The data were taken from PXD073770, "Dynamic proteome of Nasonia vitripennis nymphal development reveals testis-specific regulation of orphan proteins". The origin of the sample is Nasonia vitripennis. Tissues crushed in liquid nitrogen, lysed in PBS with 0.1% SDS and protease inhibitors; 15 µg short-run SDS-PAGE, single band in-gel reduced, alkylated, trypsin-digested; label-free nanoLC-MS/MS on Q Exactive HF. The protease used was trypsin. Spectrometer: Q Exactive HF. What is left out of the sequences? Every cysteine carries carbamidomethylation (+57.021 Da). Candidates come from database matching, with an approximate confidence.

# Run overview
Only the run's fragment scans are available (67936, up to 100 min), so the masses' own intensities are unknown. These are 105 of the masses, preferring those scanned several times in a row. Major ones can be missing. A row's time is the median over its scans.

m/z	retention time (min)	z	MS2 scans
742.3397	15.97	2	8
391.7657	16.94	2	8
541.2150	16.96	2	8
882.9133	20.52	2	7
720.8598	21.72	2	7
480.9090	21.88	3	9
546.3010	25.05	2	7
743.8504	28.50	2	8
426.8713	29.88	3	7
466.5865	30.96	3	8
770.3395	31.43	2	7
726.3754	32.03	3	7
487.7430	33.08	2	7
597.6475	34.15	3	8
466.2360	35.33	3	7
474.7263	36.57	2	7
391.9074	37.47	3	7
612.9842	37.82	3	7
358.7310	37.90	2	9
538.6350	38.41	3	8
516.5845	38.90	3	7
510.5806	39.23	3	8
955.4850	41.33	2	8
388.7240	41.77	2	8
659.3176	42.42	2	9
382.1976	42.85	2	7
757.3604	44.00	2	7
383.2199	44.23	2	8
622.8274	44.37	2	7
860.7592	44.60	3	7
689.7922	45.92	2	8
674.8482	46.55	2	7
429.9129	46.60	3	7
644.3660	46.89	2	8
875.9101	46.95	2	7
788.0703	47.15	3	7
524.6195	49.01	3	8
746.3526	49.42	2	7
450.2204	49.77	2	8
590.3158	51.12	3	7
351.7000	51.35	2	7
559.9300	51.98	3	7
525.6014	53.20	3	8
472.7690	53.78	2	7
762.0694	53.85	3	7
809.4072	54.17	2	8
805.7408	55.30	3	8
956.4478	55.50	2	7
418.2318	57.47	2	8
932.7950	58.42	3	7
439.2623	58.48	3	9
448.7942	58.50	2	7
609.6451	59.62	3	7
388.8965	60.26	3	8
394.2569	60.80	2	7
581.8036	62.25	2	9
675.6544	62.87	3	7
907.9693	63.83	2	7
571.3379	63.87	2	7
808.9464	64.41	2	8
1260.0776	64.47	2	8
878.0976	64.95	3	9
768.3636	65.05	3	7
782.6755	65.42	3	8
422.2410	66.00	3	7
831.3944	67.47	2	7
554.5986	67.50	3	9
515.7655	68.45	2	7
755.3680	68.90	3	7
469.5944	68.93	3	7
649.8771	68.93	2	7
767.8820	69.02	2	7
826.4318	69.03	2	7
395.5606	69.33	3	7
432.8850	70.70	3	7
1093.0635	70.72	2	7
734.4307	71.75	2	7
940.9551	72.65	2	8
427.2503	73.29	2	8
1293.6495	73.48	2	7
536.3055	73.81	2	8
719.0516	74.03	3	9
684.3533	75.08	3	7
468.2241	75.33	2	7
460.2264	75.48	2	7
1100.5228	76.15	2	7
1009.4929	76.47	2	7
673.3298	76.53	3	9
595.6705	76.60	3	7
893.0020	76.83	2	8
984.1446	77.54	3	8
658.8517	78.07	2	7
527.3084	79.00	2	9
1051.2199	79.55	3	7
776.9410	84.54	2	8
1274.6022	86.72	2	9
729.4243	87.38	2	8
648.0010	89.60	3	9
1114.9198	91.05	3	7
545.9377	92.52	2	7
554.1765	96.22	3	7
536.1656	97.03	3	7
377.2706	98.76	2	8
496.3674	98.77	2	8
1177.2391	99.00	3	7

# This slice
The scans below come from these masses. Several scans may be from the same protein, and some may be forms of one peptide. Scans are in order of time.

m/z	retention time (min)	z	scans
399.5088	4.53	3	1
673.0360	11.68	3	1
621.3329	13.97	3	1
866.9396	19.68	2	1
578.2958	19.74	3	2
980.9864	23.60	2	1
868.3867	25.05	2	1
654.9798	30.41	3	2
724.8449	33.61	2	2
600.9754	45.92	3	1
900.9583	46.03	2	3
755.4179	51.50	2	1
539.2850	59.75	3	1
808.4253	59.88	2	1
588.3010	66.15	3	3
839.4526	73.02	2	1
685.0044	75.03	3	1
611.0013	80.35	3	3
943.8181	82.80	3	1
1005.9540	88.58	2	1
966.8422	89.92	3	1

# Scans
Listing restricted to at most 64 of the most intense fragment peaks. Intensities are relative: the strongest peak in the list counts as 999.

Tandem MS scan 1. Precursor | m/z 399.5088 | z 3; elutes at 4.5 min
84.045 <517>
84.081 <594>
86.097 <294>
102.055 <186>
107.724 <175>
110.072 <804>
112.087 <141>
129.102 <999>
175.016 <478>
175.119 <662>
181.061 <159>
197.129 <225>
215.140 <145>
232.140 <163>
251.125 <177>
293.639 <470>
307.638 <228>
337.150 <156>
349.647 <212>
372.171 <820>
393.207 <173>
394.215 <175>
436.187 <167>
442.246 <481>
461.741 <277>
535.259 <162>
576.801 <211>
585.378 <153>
Peptide candidates: not identified

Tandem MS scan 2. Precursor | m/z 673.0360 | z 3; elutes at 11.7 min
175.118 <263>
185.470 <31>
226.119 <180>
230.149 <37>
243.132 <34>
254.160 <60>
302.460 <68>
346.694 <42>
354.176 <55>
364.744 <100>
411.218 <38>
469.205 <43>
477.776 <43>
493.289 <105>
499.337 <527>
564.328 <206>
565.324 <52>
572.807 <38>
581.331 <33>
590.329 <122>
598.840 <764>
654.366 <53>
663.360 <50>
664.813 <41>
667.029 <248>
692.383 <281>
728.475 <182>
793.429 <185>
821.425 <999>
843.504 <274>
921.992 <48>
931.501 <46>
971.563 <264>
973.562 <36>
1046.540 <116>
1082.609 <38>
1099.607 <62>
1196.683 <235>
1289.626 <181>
Peptide candidates: {"RPAPAAQEPQQDTKPVKR": 0.99}
From: RCC1-like domain-containing protein (A0A7M7Q3H8)
Peaks accounted for: 175.12 -> y_1, 499.34 -> y_4, 728.48 -> y_6, 364.74 -> y_6^2, 843.50 -> y_7, 971.56 -> y_8, 1099.61 -> y_9, 1196.68 -> y_10, 598.84 -> y_10^2, 663.36 -> y_11^2, 254.16 -> b_2, 493.29 -> b_5, 564.33 -> b_6, 692.38 -> b_7, 346.69 -> b_7^2, 821.43 -> b_8, 411.22 -> b_8^2, 1046.54 -> b_10, 1289.63 -> b_12, 921.99 -> b_17^2, 477.78 -> y_8-NH3^2, 1082.61 -> y_9-NH3, 590.33 -> y_10-NH3^2, 654.37 -> y_11-H2O^2, 793.43 -> a_8, 667.03 -> parent-H2O^3, 226.12 -> internal-PQ, 230.15 -> internal-TK, 354.18 -> internal-PQQ, 469.21 -> internal-PQQD

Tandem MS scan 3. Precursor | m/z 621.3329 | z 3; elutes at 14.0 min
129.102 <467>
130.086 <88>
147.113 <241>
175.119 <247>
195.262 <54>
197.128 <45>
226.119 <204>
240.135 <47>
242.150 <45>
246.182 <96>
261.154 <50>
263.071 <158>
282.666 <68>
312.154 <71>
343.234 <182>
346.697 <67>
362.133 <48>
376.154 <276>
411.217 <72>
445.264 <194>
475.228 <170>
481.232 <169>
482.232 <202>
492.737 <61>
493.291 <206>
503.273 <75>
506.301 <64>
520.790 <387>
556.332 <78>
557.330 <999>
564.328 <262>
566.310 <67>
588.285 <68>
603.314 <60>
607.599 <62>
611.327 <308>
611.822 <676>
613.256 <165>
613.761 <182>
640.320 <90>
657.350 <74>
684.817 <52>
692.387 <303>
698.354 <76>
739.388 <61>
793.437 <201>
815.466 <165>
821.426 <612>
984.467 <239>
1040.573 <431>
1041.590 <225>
Peptide candidates: {"RPAPAAQEPQQDTKPVK as its M+1 isotope": 0.99}
From: RCC1-like domain-containing protein (A0A7M7Q3H8)
Peaks accounted for: 147.11 -> y_1, 246.18 -> y_2, 343.23 -> y_3, 815.47 -> y_7, 1040.57 -> y_9, 520.79 -> y_9^2, 493.29 -> b_5, 564.33 -> b_6, 282.67 -> b_6^2, 692.39 -> b_7, 346.70 -> b_7^2, 821.43 -> b_8, 411.22 -> b_8^2, 129.10 -> y_1-H2O, 130.09 -> y_1-NH3, 793.44 -> a_8, 240.14 -> internal-APA

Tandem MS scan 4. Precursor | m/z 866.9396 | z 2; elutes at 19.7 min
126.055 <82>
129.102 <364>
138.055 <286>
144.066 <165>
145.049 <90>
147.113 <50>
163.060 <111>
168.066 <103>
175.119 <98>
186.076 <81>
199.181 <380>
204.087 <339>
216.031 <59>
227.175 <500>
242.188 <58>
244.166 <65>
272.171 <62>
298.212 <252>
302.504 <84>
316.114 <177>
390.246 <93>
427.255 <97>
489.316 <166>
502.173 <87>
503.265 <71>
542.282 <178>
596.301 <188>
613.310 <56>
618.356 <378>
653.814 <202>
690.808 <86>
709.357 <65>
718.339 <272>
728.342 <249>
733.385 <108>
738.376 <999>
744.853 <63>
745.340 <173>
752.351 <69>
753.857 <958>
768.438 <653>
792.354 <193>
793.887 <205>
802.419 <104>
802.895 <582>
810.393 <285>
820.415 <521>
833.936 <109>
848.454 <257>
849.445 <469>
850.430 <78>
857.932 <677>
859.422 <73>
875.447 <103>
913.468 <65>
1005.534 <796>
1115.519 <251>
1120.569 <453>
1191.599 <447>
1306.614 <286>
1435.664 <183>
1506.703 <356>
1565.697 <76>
Peptide candidates: {"LLAEDADGKSDEVSRK": 0.99}
From: Tropomyosin-1 (100113505, A0A7M7TD49)
Peaks accounted for: 147.11 -> y_1, 390.25 -> y_3, 489.32 -> y_4, 618.36 -> y_5, 733.39 -> y_6, 820.42 -> y_7, 1005.53 -> y_9, 503.27 -> y_9^2, 1120.57 -> y_10, 1191.60 -> y_11, 596.30 -> y_11^2, 1306.61 -> y_12, 653.81 -> y_12^2, 1435.66 -> y_13, 718.34 -> y_13^2, 1506.70 -> y_14, 753.86 -> y_14^2, 810.39 -> y_15^2, 227.18 -> b_2, 298.21 -> b_3, 427.26 -> b_4, 542.28 -> b_5, 613.31 -> b_6, 728.34 -> b_7, 913.47 -> b_9, 1115.52 -> b_11, 793.89 -> b_15^2, 129.10 -> y_1-H2O, 744.85 -> y_14-H2O^2, 745.34 -> y_14-NH3^2, 199.18 -> a_2, 857.93 -> parent-H2O^2, 316.11 -> internal-AED

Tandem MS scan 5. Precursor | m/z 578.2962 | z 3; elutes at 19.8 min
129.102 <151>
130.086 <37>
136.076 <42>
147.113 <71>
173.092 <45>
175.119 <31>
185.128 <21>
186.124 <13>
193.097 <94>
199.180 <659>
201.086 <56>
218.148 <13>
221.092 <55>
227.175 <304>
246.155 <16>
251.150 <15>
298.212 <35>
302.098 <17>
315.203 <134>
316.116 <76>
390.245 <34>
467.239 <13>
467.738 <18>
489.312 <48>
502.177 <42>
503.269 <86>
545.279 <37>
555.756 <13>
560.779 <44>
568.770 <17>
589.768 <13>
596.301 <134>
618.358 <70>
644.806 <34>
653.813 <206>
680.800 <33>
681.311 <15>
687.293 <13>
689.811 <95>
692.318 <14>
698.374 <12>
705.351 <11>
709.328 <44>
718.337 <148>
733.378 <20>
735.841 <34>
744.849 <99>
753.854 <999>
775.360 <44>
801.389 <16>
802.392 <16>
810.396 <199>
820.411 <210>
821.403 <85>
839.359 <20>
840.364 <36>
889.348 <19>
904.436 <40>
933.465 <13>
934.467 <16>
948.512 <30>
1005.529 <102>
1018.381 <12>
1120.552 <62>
The same neutral mass as scan 4, in a different charge state and at about the same time. The peaks in common include scan 4's y_9, y_9^2, y_10, y_11^2, y_12^2, y_13^2, y_14^2 and y_15^2.
Peptide candidates: {"LLAEDADGKSDEVSRK": 0.99}
From: Tropomyosin-1 (100113505, A0A7M7TD49)
Peaks accounted for: 147.11 -> y_1, 390.25 -> y_3, 489.31 -> y_4, 618.36 -> y_5, 733.38 -> y_6, 820.41 -> y_7, 948.51 -> y_8, 1005.53 -> y_9, 503.27 -> y_9^2, 1120.55 -> y_10, 560.78 -> y_10^2, 596.30 -> y_11^2, 653.81 -> y_12^2, 718.34 -> y_13^2, 753.85 -> y_14^2, 810.40 -> y_15^2, 227.18 -> b_2, 298.21 -> b_3, 129.10 -> y_1-H2O, 130.09 -> y_1-NH3, 644.81 -> y_12-H2O^2, 709.33 -> y_13-H2O^2, 744.85 -> y_14-H2O^2, 801.39 -> y_15-H2O^2, 199.18 -> a_2, 173.09 -> internal-AE-CO, 185.13 -> internal-LA, 186.12 -> internal-GK, 201.09 -> internal-AE, 302.10 -> internal-DAD

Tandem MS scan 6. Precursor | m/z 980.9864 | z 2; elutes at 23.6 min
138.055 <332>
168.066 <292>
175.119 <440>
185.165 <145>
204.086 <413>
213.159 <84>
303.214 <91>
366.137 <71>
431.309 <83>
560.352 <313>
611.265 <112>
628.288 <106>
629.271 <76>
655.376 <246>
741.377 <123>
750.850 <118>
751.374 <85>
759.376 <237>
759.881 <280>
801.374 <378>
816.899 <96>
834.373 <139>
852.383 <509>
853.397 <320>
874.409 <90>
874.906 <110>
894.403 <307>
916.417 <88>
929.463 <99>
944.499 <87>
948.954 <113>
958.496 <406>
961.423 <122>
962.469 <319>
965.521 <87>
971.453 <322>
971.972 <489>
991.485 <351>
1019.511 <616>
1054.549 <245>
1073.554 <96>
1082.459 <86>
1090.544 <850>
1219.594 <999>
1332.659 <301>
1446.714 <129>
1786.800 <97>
Peptide candidates: {"LVDDANIEAGGTEDEKKR as its M+1 isotope": 0.99}
From: Density-regulated protein (A0A7M6URA9)
Peaks accounted for: 175.12 -> y_1, 303.21 -> y_2, 431.31 -> y_3, 560.35 -> y_4, 1019.51 -> y_9, 1090.54 -> y_10, 1219.59 -> y_11, 1332.66 -> y_12, 1446.71 -> y_13, 759.38 -> y_14^2, 816.90 -> y_15^2, 874.41 -> y_16^2, 213.16 -> b_2, 628.29 -> b_6, 741.38 -> b_7, 611.27 -> b_6-NH3, 853.40 -> b_8-NH3, 185.17 -> a_2, 971.97 -> parent-NH3^2, 759.88 -> y_14^2+i, 874.91 -> y_16^2+i

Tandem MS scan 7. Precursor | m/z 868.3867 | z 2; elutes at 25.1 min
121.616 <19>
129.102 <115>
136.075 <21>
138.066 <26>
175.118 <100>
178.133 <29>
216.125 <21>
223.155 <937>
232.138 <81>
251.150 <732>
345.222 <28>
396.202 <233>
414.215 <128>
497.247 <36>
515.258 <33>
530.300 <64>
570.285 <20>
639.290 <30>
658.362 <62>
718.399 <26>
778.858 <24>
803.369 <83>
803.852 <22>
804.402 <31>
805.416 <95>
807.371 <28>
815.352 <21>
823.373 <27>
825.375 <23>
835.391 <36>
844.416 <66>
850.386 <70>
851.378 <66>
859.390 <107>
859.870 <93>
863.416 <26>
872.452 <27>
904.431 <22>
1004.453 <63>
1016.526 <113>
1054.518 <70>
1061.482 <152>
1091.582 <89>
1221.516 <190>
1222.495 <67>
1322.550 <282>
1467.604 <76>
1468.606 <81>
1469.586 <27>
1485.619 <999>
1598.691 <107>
Peptide candidates: {"HIYTCGCGEQGQLGR": 0.99}
From: RCC1-like domain-containing protein (A0A7M7Q3H8)
Peaks accounted for: 175.12 -> y_1, 232.14 -> y_2, 345.22 -> y_3, 530.30 -> y_5, 658.36 -> y_6, 844.42 -> y_8, 1004.45 -> y_9, 1061.48 -> y_10, 1221.52 -> y_11, 1322.55 -> y_12, 1485.62 -> y_13, 1598.69 -> y_14, 251.15 -> b_2, 414.22 -> b_3, 515.26 -> b_4, 1467.60 -> y_13-H2O, 1468.61 -> y_13-NH3, 396.20 -> b_3-H2O, 497.25 -> b_4-H2O, 223.16 -> a_2, 859.39 -> parent-H2O^2, 859.87 -> parent-NH3^2, 136.08 -> Y immonium

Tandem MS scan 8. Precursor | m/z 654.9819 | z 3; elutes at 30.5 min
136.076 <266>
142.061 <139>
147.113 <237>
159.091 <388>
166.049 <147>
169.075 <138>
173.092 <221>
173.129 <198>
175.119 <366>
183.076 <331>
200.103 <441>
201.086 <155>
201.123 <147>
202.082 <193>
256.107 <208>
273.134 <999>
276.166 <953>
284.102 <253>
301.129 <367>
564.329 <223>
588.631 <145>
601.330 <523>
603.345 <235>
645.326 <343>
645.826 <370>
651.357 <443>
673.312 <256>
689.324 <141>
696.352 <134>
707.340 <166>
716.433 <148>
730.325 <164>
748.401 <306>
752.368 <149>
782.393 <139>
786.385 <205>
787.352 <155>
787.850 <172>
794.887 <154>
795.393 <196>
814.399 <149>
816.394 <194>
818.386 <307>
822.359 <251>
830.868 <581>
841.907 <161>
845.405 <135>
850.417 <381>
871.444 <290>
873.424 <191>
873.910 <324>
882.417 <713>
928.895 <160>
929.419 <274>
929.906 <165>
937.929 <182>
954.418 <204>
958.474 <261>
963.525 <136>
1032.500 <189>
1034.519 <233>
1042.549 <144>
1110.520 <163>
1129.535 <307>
Peptide candidates: {"AQQDEERM[Oxidation]DQLTNQLK": 0.90}
From: Tropomyosin-1 (100113505, A0A7M7TD49)
Peaks accounted for: 147.11 -> y_1, 603.35 -> y_5, 716.43 -> y_6, 696.35 -> y_11^2, 818.39 -> y_13^2, 882.42 -> y_14^2, 200.10 -> b_2, 1042.55 -> y_9-CH4SO, 752.37 -> y_12-NH3^2, 786.39 -> y_13-CH4SO^2, 850.42 -> y_14-CH4SO^2, 873.91 -> y_14-NH3^2, 937.93 -> y_15-NH3^2, 183.08 -> b_2-NH3

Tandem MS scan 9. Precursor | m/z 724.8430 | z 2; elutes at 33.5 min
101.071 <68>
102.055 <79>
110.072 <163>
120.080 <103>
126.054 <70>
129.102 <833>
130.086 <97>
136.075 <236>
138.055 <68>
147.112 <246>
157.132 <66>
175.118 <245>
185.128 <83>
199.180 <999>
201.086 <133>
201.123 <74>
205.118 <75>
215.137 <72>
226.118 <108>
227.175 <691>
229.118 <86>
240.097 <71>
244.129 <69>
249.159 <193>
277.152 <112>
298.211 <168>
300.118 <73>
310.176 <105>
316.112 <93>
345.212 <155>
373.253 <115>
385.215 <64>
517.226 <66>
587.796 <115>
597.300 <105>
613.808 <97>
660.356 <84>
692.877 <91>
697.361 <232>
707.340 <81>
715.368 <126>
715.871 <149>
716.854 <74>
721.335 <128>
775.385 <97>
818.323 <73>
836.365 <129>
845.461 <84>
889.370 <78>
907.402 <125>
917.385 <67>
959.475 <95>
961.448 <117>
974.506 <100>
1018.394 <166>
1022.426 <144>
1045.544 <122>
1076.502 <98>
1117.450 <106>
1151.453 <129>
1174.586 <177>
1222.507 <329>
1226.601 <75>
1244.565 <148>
Compared with scan 4, the neutral mass is about 284.19 Da lighter. Recurring here: scan 4's b_2 and b_3. Moved by the same mass: that scan's y_4 to 205.12 (y_2 here), y_9 to 721.34 (y_7 here), y_10 to 836.37 (y_8 here), y_11 to 907.40 (y_9 here), y_12 to 1022.43 (y_10 here).
Peptide candidates: {"LLAEDADGKSDEVS": 0.99}
From: Tropomyosin-1 (100113505, A0A7M7TD49)
Peaks accounted for: 205.12 -> y_2, 721.34 -> y_7, 836.37 -> y_8, 907.40 -> y_9, 1022.43 -> y_10, 1222.51 -> y_12, 227.18 -> b_2, 298.21 -> b_3, 1244.57 -> b_12, 199.18 -> a_2, 316.11 -> internal-AED, 102.06 -> E immonium

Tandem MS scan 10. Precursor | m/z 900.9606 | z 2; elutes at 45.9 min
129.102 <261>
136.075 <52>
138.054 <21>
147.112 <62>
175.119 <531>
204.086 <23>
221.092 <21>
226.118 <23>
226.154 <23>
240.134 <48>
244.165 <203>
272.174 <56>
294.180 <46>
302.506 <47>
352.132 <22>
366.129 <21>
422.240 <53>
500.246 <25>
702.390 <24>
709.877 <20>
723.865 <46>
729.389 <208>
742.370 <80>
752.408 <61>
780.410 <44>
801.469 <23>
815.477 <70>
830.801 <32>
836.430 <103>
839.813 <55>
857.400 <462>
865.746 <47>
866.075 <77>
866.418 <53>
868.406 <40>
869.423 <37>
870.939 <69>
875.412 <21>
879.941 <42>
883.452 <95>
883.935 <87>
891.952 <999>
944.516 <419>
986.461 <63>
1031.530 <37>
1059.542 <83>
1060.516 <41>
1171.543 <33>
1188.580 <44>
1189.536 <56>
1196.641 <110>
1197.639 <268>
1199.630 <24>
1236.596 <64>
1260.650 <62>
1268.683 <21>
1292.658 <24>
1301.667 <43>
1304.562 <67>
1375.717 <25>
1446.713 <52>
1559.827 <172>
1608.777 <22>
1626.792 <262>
Peptide candidates: {"EVDRLEDELGINKDR": 0.99}
From: Tropomyosin-1 (100113505, A0A7M7TD49)
Peaks accounted for: 175.12 -> y_1, 702.39 -> y_6, 815.48 -> y_7, 944.52 -> y_8, 1059.54 -> y_9, 1188.58 -> y_10, 1301.67 -> y_11, 729.39 -> y_12^2, 836.43 -> y_14^2, 500.25 -> b_4, 742.37 -> b_6, 857.40 -> b_7, 1626.79 -> b_14, 1608.78 -> b_14-H2O, 891.95 -> parent-H2O^2

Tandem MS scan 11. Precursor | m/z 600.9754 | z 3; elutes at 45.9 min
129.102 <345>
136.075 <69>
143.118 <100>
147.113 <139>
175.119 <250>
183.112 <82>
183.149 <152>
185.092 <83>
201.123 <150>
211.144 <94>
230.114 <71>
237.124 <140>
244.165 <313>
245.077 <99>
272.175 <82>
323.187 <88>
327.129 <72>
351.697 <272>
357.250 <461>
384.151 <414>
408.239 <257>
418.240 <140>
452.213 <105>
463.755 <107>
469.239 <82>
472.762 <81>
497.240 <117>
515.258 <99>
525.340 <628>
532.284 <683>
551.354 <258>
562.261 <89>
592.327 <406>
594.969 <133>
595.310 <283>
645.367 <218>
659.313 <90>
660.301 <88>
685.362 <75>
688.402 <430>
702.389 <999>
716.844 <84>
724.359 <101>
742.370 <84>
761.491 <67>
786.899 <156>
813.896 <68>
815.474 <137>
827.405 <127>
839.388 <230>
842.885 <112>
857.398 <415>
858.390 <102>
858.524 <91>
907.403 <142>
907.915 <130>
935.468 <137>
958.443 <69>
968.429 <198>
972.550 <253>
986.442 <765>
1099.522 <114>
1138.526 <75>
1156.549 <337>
The same neutral mass as scan 10, at another charge and at about the same time. Shared peaks include scan 10's b_6, b_7, y_1, y_6 and y_7.
Peptide candidates: {"EVDRLEDELGINKDR": 0.99}
From: Tropomyosin-1 (100113505, A0A7M7TD49)
Peaks accounted for: 175.12 -> y_1, 418.24 -> y_3, 532.28 -> y_4, 645.37 -> y_5, 323.19 -> y_5^2, 702.39 -> y_6, 351.70 -> y_6^2, 815.47 -> y_7, 408.24 -> y_7^2, 472.76 -> y_8^2, 786.90 -> y_13^2, 742.37 -> b_6, 857.40 -> b_7, 986.44 -> b_8, 1099.52 -> b_9, 1156.55 -> b_10, 813.90 -> b_14^2, 515.26 -> y_4-NH3, 685.36 -> y_6-NH3, 463.76 -> y_8-H2O^2, 724.36 -> b_6-H2O, 839.39 -> b_7-H2O, 968.43 -> b_8-H2O, 1138.53 -> b_10-H2O, 201.12 -> a_2, 958.44 -> a_8, 594.97 -> parent-H2O^3, 245.08 -> internal-ED
Further peaks fit a co-eluting peptide: QTNGLYPAPLK, 2+, precursor 601.33. Ions: 147.11 -> y_1, 230.11 -> b_2, 357.25 -> y_3, 525.34 -> y_5, 688.40 -> y_6, 972.55 -> y_9

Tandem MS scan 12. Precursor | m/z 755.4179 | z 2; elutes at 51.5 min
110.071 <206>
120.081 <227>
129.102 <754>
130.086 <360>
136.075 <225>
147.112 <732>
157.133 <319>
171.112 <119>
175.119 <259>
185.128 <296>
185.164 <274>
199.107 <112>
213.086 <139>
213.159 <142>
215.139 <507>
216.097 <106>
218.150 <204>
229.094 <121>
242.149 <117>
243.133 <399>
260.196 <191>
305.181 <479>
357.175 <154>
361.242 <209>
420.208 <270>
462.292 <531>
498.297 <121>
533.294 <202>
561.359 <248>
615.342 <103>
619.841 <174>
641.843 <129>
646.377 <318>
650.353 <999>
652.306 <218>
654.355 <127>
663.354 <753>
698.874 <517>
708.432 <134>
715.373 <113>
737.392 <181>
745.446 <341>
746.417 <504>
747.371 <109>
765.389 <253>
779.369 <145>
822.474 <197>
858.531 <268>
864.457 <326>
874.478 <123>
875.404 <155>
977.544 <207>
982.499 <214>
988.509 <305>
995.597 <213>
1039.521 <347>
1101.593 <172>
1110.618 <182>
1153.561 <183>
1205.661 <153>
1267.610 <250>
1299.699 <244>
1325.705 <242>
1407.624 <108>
Peptide candidates: {"IASGADHLVLLDSAK": 0.99}
From: RCC1-like domain-containing protein (A0A7M7Q3H8)
Peaks accounted for: 147.11 -> y_1, 218.15 -> y_2, 305.18 -> y_3, 420.21 -> y_4, 533.29 -> y_5, 646.38 -> y_6, 745.45 -> y_7, 858.53 -> y_8, 995.60 -> y_9, 498.30 -> y_9^2, 1110.62 -> y_10, 619.84 -> y_12^2, 1325.71 -> y_13, 663.35 -> y_13^2, 698.87 -> y_14^2, 185.13 -> b_2, 652.31 -> b_7, 765.39 -> b_8, 864.46 -> b_9, 977.54 -> b_10, 1205.66 -> b_12, 129.10 -> y_1-H2O, 130.09 -> y_1-NH3, 654.36 -> y_13-H2O^2, 747.37 -> b_8-H2O, 157.13 -> a_2, 737.39 -> a_8, 746.42 -> parent-H2O^2, 185.16 -> internal-LV-CO, 213.16 -> internal-LV, 216.10 -> internal-ASG, 110.07 -> H immonium
Further peaks fit a co-eluting peptide: LENNGCNFVTTLK, 2+, precursor 755.37. Ions: 243.13 -> b_2, 260.20 -> y_2, 357.18 -> b_3, 361.24 -> y_3, 462.29 -> y_4, 561.36 -> y_5, 708.43 -> y_6, 822.47 -> y_7, 982.50 -> y_8, 1039.52 -> y_9, 1153.56 -> y_10, 1267.61 -> y_11

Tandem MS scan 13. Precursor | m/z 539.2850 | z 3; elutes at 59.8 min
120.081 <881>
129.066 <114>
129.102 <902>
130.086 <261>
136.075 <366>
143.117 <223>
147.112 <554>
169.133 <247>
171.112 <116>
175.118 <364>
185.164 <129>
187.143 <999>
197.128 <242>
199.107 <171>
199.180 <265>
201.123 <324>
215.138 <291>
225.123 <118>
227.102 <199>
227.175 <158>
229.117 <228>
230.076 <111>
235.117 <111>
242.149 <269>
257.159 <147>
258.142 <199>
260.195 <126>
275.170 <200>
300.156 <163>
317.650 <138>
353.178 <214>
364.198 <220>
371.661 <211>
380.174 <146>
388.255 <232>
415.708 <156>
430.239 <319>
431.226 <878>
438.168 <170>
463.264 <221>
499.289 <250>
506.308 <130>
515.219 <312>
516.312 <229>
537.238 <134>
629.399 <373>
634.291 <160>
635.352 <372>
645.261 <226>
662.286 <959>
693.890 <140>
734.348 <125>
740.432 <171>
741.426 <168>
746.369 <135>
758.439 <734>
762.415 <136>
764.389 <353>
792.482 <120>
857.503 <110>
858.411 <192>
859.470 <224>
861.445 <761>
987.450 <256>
Peptide candidates: {"DNERFPVEIQLQK": 0.99}
From: RCC1-like domain-containing protein (A0A7M7Q3H8)
Peaks accounted for: 147.11 -> y_1, 275.17 -> y_2, 388.26 -> y_3, 516.31 -> y_4, 629.40 -> y_5, 758.44 -> y_6, 857.50 -> y_7, 693.89 -> y_11^2, 230.08 -> b_2, 515.22 -> b_4, 662.29 -> b_5, 380.17 -> b_6^2, 858.41 -> b_7, 987.45 -> b_8, 129.10 -> y_1-H2O, 130.09 -> y_1-NH3, 257.16 -> y_2-H2O, 258.14 -> y_2-NH3, 499.29 -> y_4-NH3, 740.43 -> y_6-H2O, 645.26 -> b_5-NH3, 371.66 -> b_6-NH3^2, 634.29 -> a_5, 120.08 -> F immonium

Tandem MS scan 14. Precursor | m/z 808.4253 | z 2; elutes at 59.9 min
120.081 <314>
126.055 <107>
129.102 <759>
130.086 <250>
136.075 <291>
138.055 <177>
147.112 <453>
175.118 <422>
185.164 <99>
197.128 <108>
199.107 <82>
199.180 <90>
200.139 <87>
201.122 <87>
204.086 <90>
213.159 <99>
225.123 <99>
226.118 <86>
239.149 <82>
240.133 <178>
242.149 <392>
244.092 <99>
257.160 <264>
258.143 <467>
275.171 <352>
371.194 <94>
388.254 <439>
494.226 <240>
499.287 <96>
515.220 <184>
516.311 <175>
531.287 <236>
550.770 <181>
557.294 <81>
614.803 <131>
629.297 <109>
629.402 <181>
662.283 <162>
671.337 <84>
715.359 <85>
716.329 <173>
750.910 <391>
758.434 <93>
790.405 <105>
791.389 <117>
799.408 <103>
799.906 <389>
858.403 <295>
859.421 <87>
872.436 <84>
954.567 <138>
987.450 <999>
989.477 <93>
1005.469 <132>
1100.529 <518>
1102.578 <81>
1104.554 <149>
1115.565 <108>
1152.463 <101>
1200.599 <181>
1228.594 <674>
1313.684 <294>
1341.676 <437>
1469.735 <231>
The same neutral mass as scan 13, at another charge and at about the same time. Recurring here: that scan's b_7, b_8, y_1, y_2, y_3, y_4, y_5 and y_6.
Peptide candidates: {"DNERFPVEIQLQK": 0.99}
From: RCC1-like domain-containing protein (A0A7M7Q3H8)
Peaks accounted for: 147.11 -> y_1, 275.17 -> y_2, 388.25 -> y_3, 516.31 -> y_4, 629.40 -> y_5, 758.43 -> y_6, 954.57 -> y_8, 750.91 -> y_12^2, 515.22 -> b_4, 662.28 -> b_5, 858.40 -> b_7, 987.45 -> b_8, 494.23 -> b_8^2, 1100.53 -> b_9, 550.77 -> b_9^2, 1228.59 -> b_10, 614.80 -> b_10^2, 1341.68 -> b_11, 671.34 -> b_11^2, 1469.74 -> b_12, 129.10 -> y_1-H2O, 130.09 -> y_1-NH3, 257.16 -> y_2-H2O, 258.14 -> y_2-NH3, 499.29 -> y_4-NH3, 1200.60 -> a_10, 1313.68 -> a_11, 799.41 -> parent-H2O^2, 799.91 -> parent-NH3^2, 197.13 -> internal-PV, 242.15 -> internal-IQ, 244.09 -> internal-NE, 371.19 -> internal-EIQ, 120.08 -> F immonium

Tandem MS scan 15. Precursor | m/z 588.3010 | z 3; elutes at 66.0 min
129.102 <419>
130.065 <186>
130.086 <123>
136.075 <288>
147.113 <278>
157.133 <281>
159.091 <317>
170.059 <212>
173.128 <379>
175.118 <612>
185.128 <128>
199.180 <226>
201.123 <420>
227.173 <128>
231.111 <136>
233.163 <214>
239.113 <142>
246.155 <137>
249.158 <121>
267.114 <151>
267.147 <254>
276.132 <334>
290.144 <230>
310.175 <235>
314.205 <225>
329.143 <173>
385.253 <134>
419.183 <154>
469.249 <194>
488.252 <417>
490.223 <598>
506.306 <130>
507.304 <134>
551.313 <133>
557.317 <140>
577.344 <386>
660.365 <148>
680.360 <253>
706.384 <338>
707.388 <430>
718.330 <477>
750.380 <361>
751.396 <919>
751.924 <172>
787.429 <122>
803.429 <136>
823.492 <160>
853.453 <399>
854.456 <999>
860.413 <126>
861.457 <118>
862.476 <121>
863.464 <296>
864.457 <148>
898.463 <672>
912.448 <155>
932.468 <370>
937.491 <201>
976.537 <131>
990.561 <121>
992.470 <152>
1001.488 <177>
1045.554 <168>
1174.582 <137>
Peptide candidates: {"KLAFVEDELEVAEDR": 0.99}
From: Tropomyosin-1 (100113505, A0A7M7TD49)
Peaks accounted for: 175.12 -> y_1, 290.14 -> y_2, 419.18 -> y_3, 490.22 -> y_4, 718.33 -> y_6, 803.43 -> b_7, 932.47 -> b_8, 1045.55 -> b_9, 1174.58 -> b_10
Further peaks fit a co-eluting peptide: SIIIYVPM[Oxidation]PK, 2+, precursor 588.84. Ions: 147.11 -> y_1, 201.12 -> b_2, 314.21 -> b_3, 488.25 -> y_4, 750.38 -> y_6, 863.46 -> y_7

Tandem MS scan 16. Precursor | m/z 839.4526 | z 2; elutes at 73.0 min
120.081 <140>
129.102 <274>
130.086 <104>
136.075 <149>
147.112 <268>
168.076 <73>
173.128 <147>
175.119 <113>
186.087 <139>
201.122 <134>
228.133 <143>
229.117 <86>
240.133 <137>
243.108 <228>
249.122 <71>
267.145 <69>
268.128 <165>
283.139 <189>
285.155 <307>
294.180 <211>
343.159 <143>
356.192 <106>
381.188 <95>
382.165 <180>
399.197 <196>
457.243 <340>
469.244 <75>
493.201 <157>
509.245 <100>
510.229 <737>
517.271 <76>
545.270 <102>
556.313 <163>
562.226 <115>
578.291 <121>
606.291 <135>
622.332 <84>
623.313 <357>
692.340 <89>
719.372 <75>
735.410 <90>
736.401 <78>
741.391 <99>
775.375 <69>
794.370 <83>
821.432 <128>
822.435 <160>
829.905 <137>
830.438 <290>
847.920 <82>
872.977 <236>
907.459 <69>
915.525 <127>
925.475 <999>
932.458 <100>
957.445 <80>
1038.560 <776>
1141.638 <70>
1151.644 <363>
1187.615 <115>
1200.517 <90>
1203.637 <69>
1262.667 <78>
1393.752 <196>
Peptide candidates: {"QGVNQLLSPGQVYFK": 0.99}
From: RCC1-like domain-containing protein (A0A7M7Q3H8)
Peaks accounted for: 147.11 -> y_1, 294.18 -> y_2, 457.24 -> y_3, 556.31 -> y_4, 741.39 -> y_6, 925.48 -> y_8, 1038.56 -> y_9, 1151.64 -> y_10, 1393.75 -> y_12, 186.09 -> b_2, 285.16 -> b_3, 399.20 -> b_4, 129.10 -> y_1-H2O, 130.09 -> y_1-NH3, 907.46 -> y_8-H2O, 1262.67 -> y_11-NH3, 168.08 -> b_2-H2O, 267.15 -> b_3-H2O, 268.13 -> b_3-NH3, 381.19 -> b_4-H2O, 509.25 -> b_5-H2O, 510.23 -> b_5-NH3, 622.33 -> b_6-H2O, 623.31 -> b_6-NH3, 735.41 -> b_7-H2O, 736.40 -> b_7-NH3, 1203.64 -> b_12-H2O, 830.44 -> parent-H2O^2, 173.13 -> internal-LS-CO, 201.12 -> internal-LS, 228.13 -> internal-QV, 243.11 -> internal-NQ, 283.14 -> internal-PGQ, 356.19 -> internal-NQL, 545.27 -> internal-PGQVY, 692.34 -> internal-PGQVYF, 120.08 -> F immonium, 136.08 -> Y immonium

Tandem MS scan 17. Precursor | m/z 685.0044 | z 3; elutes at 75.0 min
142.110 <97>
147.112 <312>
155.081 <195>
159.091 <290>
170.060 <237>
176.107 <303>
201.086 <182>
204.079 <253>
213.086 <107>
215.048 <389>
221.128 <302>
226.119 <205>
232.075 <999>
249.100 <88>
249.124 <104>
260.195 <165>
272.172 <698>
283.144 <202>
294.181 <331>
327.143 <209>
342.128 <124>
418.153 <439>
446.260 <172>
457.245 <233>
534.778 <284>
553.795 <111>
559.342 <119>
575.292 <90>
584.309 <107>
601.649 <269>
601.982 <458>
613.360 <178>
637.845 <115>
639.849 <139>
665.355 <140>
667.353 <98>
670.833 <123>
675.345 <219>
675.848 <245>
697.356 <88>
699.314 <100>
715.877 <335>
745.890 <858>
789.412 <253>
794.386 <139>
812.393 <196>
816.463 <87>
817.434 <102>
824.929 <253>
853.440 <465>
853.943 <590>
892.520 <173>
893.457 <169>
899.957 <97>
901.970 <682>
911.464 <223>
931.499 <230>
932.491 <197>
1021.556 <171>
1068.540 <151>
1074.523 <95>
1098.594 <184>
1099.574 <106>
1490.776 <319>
Peptide candidates: unidentified

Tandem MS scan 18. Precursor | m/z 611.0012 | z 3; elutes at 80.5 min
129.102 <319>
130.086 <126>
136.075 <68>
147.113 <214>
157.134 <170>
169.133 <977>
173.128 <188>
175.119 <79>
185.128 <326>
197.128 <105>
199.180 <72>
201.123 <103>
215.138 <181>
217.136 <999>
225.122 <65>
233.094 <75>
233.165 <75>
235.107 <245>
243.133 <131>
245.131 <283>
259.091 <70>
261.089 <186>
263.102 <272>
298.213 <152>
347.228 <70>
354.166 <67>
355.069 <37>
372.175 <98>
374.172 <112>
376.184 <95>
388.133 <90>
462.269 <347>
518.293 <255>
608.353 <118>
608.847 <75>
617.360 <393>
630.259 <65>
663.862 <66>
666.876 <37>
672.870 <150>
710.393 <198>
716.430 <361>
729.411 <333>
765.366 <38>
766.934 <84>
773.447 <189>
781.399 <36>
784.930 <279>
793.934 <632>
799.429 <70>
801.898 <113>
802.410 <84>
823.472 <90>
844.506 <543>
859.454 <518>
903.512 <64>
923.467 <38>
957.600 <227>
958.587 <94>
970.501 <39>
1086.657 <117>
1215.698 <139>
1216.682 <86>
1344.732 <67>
Peptide candidates: {"IMELEEELKVVGNSLK": 0.99}
From: Tropomyosin-1 (100113505, A0A7M7TD49)
Peaks accounted for: 147.11 -> y_1, 347.23 -> y_3, 518.29 -> y_5, 617.36 -> y_6, 716.43 -> y_7, 957.60 -> y_9, 1086.66 -> y_10, 1215.70 -> y_11, 608.35 -> y_11^2, 1344.73 -> y_12, 672.87 -> y_12^2, 729.41 -> y_13^2, 793.93 -> y_14^2, 859.45 -> y_15^2, 245.13 -> b_2, 374.17 -> b_3, 129.10 -> y_1-H2O, 130.09 -> y_1-NH3, 663.86 -> y_12-H2O^2, 784.93 -> y_14-H2O^2, 217.14 -> a_2, 173.13 -> internal-SL-CO, 201.12 -> internal-SL, 215.14 -> internal-EL-CO, 225.12 -> internal-EL-H2O, 233.09 -> internal-ME-CO, 243.13 -> internal-EL, 259.09 -> internal-EE, 261.09 -> internal-ME, 354.17 -> internal-ELE-H2O, 372.18 -> internal-ELE, 388.13 -> internal-EEE

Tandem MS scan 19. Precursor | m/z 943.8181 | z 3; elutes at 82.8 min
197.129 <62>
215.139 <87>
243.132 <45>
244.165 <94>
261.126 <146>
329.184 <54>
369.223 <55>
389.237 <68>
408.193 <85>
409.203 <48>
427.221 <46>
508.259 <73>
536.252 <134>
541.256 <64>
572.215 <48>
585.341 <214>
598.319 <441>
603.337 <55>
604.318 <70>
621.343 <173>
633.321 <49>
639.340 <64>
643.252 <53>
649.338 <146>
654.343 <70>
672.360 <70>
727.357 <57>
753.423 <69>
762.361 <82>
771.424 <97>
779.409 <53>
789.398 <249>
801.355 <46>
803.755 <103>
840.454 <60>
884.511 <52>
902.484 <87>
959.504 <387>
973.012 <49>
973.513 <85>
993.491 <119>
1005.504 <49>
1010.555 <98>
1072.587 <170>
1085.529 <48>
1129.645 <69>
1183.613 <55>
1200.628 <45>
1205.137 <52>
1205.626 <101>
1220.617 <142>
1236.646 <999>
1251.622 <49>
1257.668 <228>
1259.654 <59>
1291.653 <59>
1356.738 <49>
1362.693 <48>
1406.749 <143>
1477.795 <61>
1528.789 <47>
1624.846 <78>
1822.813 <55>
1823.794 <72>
Peptide candidates: {"EITTGGIVLACGQGDVGQLGLGEDVLEK as its M+1 isotope": 0.98}
From: RCC1-like domain-containing protein (A0A7M7Q3H8)
Peaks accounted for: 389.24 -> y_3, 603.34 -> y_5, 789.40 -> y_7, 902.48 -> y_8, 959.50 -> y_9, 1072.59 -> y_10, 1257.67 -> y_12, 1356.74 -> y_13, 1528.79 -> y_15, 243.13 -> b_2, 672.36 -> b_7, 771.42 -> b_8, 884.51 -> b_9, 1183.61 -> y_11-NH3, 427.22 -> b_4-H2O, 541.26 -> b_6-H2O, 654.34 -> b_7-H2O, 753.42 -> b_8-H2O, 215.14 -> a_2, 329.18 -> internal-TGGI

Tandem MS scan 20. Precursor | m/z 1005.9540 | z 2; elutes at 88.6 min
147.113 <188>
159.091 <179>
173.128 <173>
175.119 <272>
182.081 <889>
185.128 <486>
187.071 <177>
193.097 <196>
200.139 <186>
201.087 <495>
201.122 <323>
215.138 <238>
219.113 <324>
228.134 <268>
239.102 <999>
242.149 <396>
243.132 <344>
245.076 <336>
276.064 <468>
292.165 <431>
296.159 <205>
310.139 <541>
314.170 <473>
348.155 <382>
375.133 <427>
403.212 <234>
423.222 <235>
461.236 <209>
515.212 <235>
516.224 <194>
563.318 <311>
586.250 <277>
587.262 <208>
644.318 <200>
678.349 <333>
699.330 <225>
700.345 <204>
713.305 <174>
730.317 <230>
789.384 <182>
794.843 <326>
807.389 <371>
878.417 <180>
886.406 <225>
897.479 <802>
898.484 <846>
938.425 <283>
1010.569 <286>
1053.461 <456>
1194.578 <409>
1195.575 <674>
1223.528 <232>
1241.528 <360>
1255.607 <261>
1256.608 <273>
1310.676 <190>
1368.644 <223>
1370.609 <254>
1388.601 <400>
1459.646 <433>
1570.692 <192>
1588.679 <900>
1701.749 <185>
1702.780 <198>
Peptide candidates: {"YKSLADEMDSTFAELAGY": 0.99}
From: Tropomyosin-1 (100113505, A0A7M7TD49)
Peaks accounted for: 182.08 -> y_1, 239.10 -> y_2, 310.14 -> y_3, 423.22 -> y_4, 292.17 -> b_2, 563.32 -> b_5, 678.35 -> b_6, 807.39 -> b_7, 938.43 -> b_8, 1053.46 -> b_9, 1241.53 -> b_11, 1388.60 -> b_12, 1459.65 -> b_13, 730.32 -> b_13^2, 1588.68 -> b_14, 794.84 -> b_14^2, 1701.75 -> b_15, 789.38 -> b_7-H2O, 1223.53 -> b_11-H2O, 242.15 -> internal-LAG, 296.16 -> internal-AEL-H2O, 314.17 -> internal-AEL, 348.16 -> internal-FAE, 461.24 -> internal-FAEL

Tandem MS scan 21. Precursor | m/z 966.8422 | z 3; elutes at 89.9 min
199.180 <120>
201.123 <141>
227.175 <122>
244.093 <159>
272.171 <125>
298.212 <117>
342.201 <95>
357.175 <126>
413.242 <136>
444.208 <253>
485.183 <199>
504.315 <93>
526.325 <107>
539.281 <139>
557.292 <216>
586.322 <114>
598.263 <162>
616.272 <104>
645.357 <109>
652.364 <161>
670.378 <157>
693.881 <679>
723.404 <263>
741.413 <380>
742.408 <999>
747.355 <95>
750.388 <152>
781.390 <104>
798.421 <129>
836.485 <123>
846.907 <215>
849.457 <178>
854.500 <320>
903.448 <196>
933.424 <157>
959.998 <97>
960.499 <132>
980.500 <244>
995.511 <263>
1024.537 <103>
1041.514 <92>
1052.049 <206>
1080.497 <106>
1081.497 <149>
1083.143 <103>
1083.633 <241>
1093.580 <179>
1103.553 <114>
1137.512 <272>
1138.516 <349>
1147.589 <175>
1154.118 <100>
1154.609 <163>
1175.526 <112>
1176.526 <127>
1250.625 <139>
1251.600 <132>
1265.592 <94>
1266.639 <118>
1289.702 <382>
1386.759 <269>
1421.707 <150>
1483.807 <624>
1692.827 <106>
Peptide candidates: no peptide assigned

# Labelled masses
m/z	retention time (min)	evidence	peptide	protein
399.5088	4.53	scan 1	no label	-
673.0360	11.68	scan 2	RPAPAAQEPQQDTKPVKR	RCC1-like domain-containing protein (A0A7M7Q3H8)
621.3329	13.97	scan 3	RPAPAAQEPQQDTKPVK as its M+1 isotope	RCC1-like domain-containing protein (A0A7M7Q3H8)
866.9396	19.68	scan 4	LLAEDADGKSDEVSRK	Tropomyosin-1 (A0A7M7TD49)
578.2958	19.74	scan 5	LLAEDADGKSDEVSRK	Tropomyosin-1 (A0A7M7TD49)
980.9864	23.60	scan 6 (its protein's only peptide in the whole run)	LVDDANIEAGGTEDEKKR as its M+1 isotope	Density-regulated protein (A0A7M6URA9) (rests on one peptide)
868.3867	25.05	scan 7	HIYTCGCGEQGQLGR	RCC1-like domain-containing protein (A0A7M7Q3H8)
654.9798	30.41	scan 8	AQQDEERM[Oxidation]DQLTNQLK	Tropomyosin-1 (A0A7M7TD49)
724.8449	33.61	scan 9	LLAEDADGKSDEVS	Tropomyosin-1 (A0A7M7TD49)
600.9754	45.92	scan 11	EVDRLEDELGINKDR	Tropomyosin-1 (A0A7M7TD49)
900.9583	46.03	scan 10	EVDRLEDELGINKDR	Tropomyosin-1 (A0A7M7TD49)
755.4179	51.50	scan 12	IASGADHLVLLDSAK	RCC1-like domain-containing protein (A0A7M7Q3H8)
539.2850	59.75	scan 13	DNERFPVEIQLQK	RCC1-like domain-containing protein (A0A7M7Q3H8)
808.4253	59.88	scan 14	DNERFPVEIQLQK	RCC1-like domain-containing protein (A0A7M7Q3H8)
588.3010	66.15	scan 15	KLAFVEDELEVAEDR	Tropomyosin-1 (A0A7M7TD49)
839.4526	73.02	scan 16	QGVNQLLSPGQVYFK	RCC1-like domain-containing protein (A0A7M7Q3H8)
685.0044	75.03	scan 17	no label	-
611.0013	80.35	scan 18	IMELEEELKVVGNSLK	Tropomyosin-1 (A0A7M7TD49)
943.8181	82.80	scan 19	EITTGGIVLACGQGDVGQLGLGEDVLEK as its M+1 isotope	RCC1-like domain-containing protein (A0A7M7Q3H8)
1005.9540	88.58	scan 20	YKSLADEMDSTFAELAGY	Tropomyosin-1 (A0A7M7TD49)
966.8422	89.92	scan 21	no label	-

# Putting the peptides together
- Scans 2, 3, 7, 12, 13, 14, 16 and 19: 7 peptides of RCC1-like domain-containing protein (A0A7M7Q3H8). These scans cover residues 9-26, 53-80, 182-194, 199-228 and 240-254 of its 446 residues.
- Scans 4, 5, 8, 9, 10, 11, 15, 18 and 20: 7 peptides of Tropomyosin-1 (100113505, A0A7M7TD49). These scans cover residues 134-149, 153-182, 190-205 and 252-284 of its 284 residues.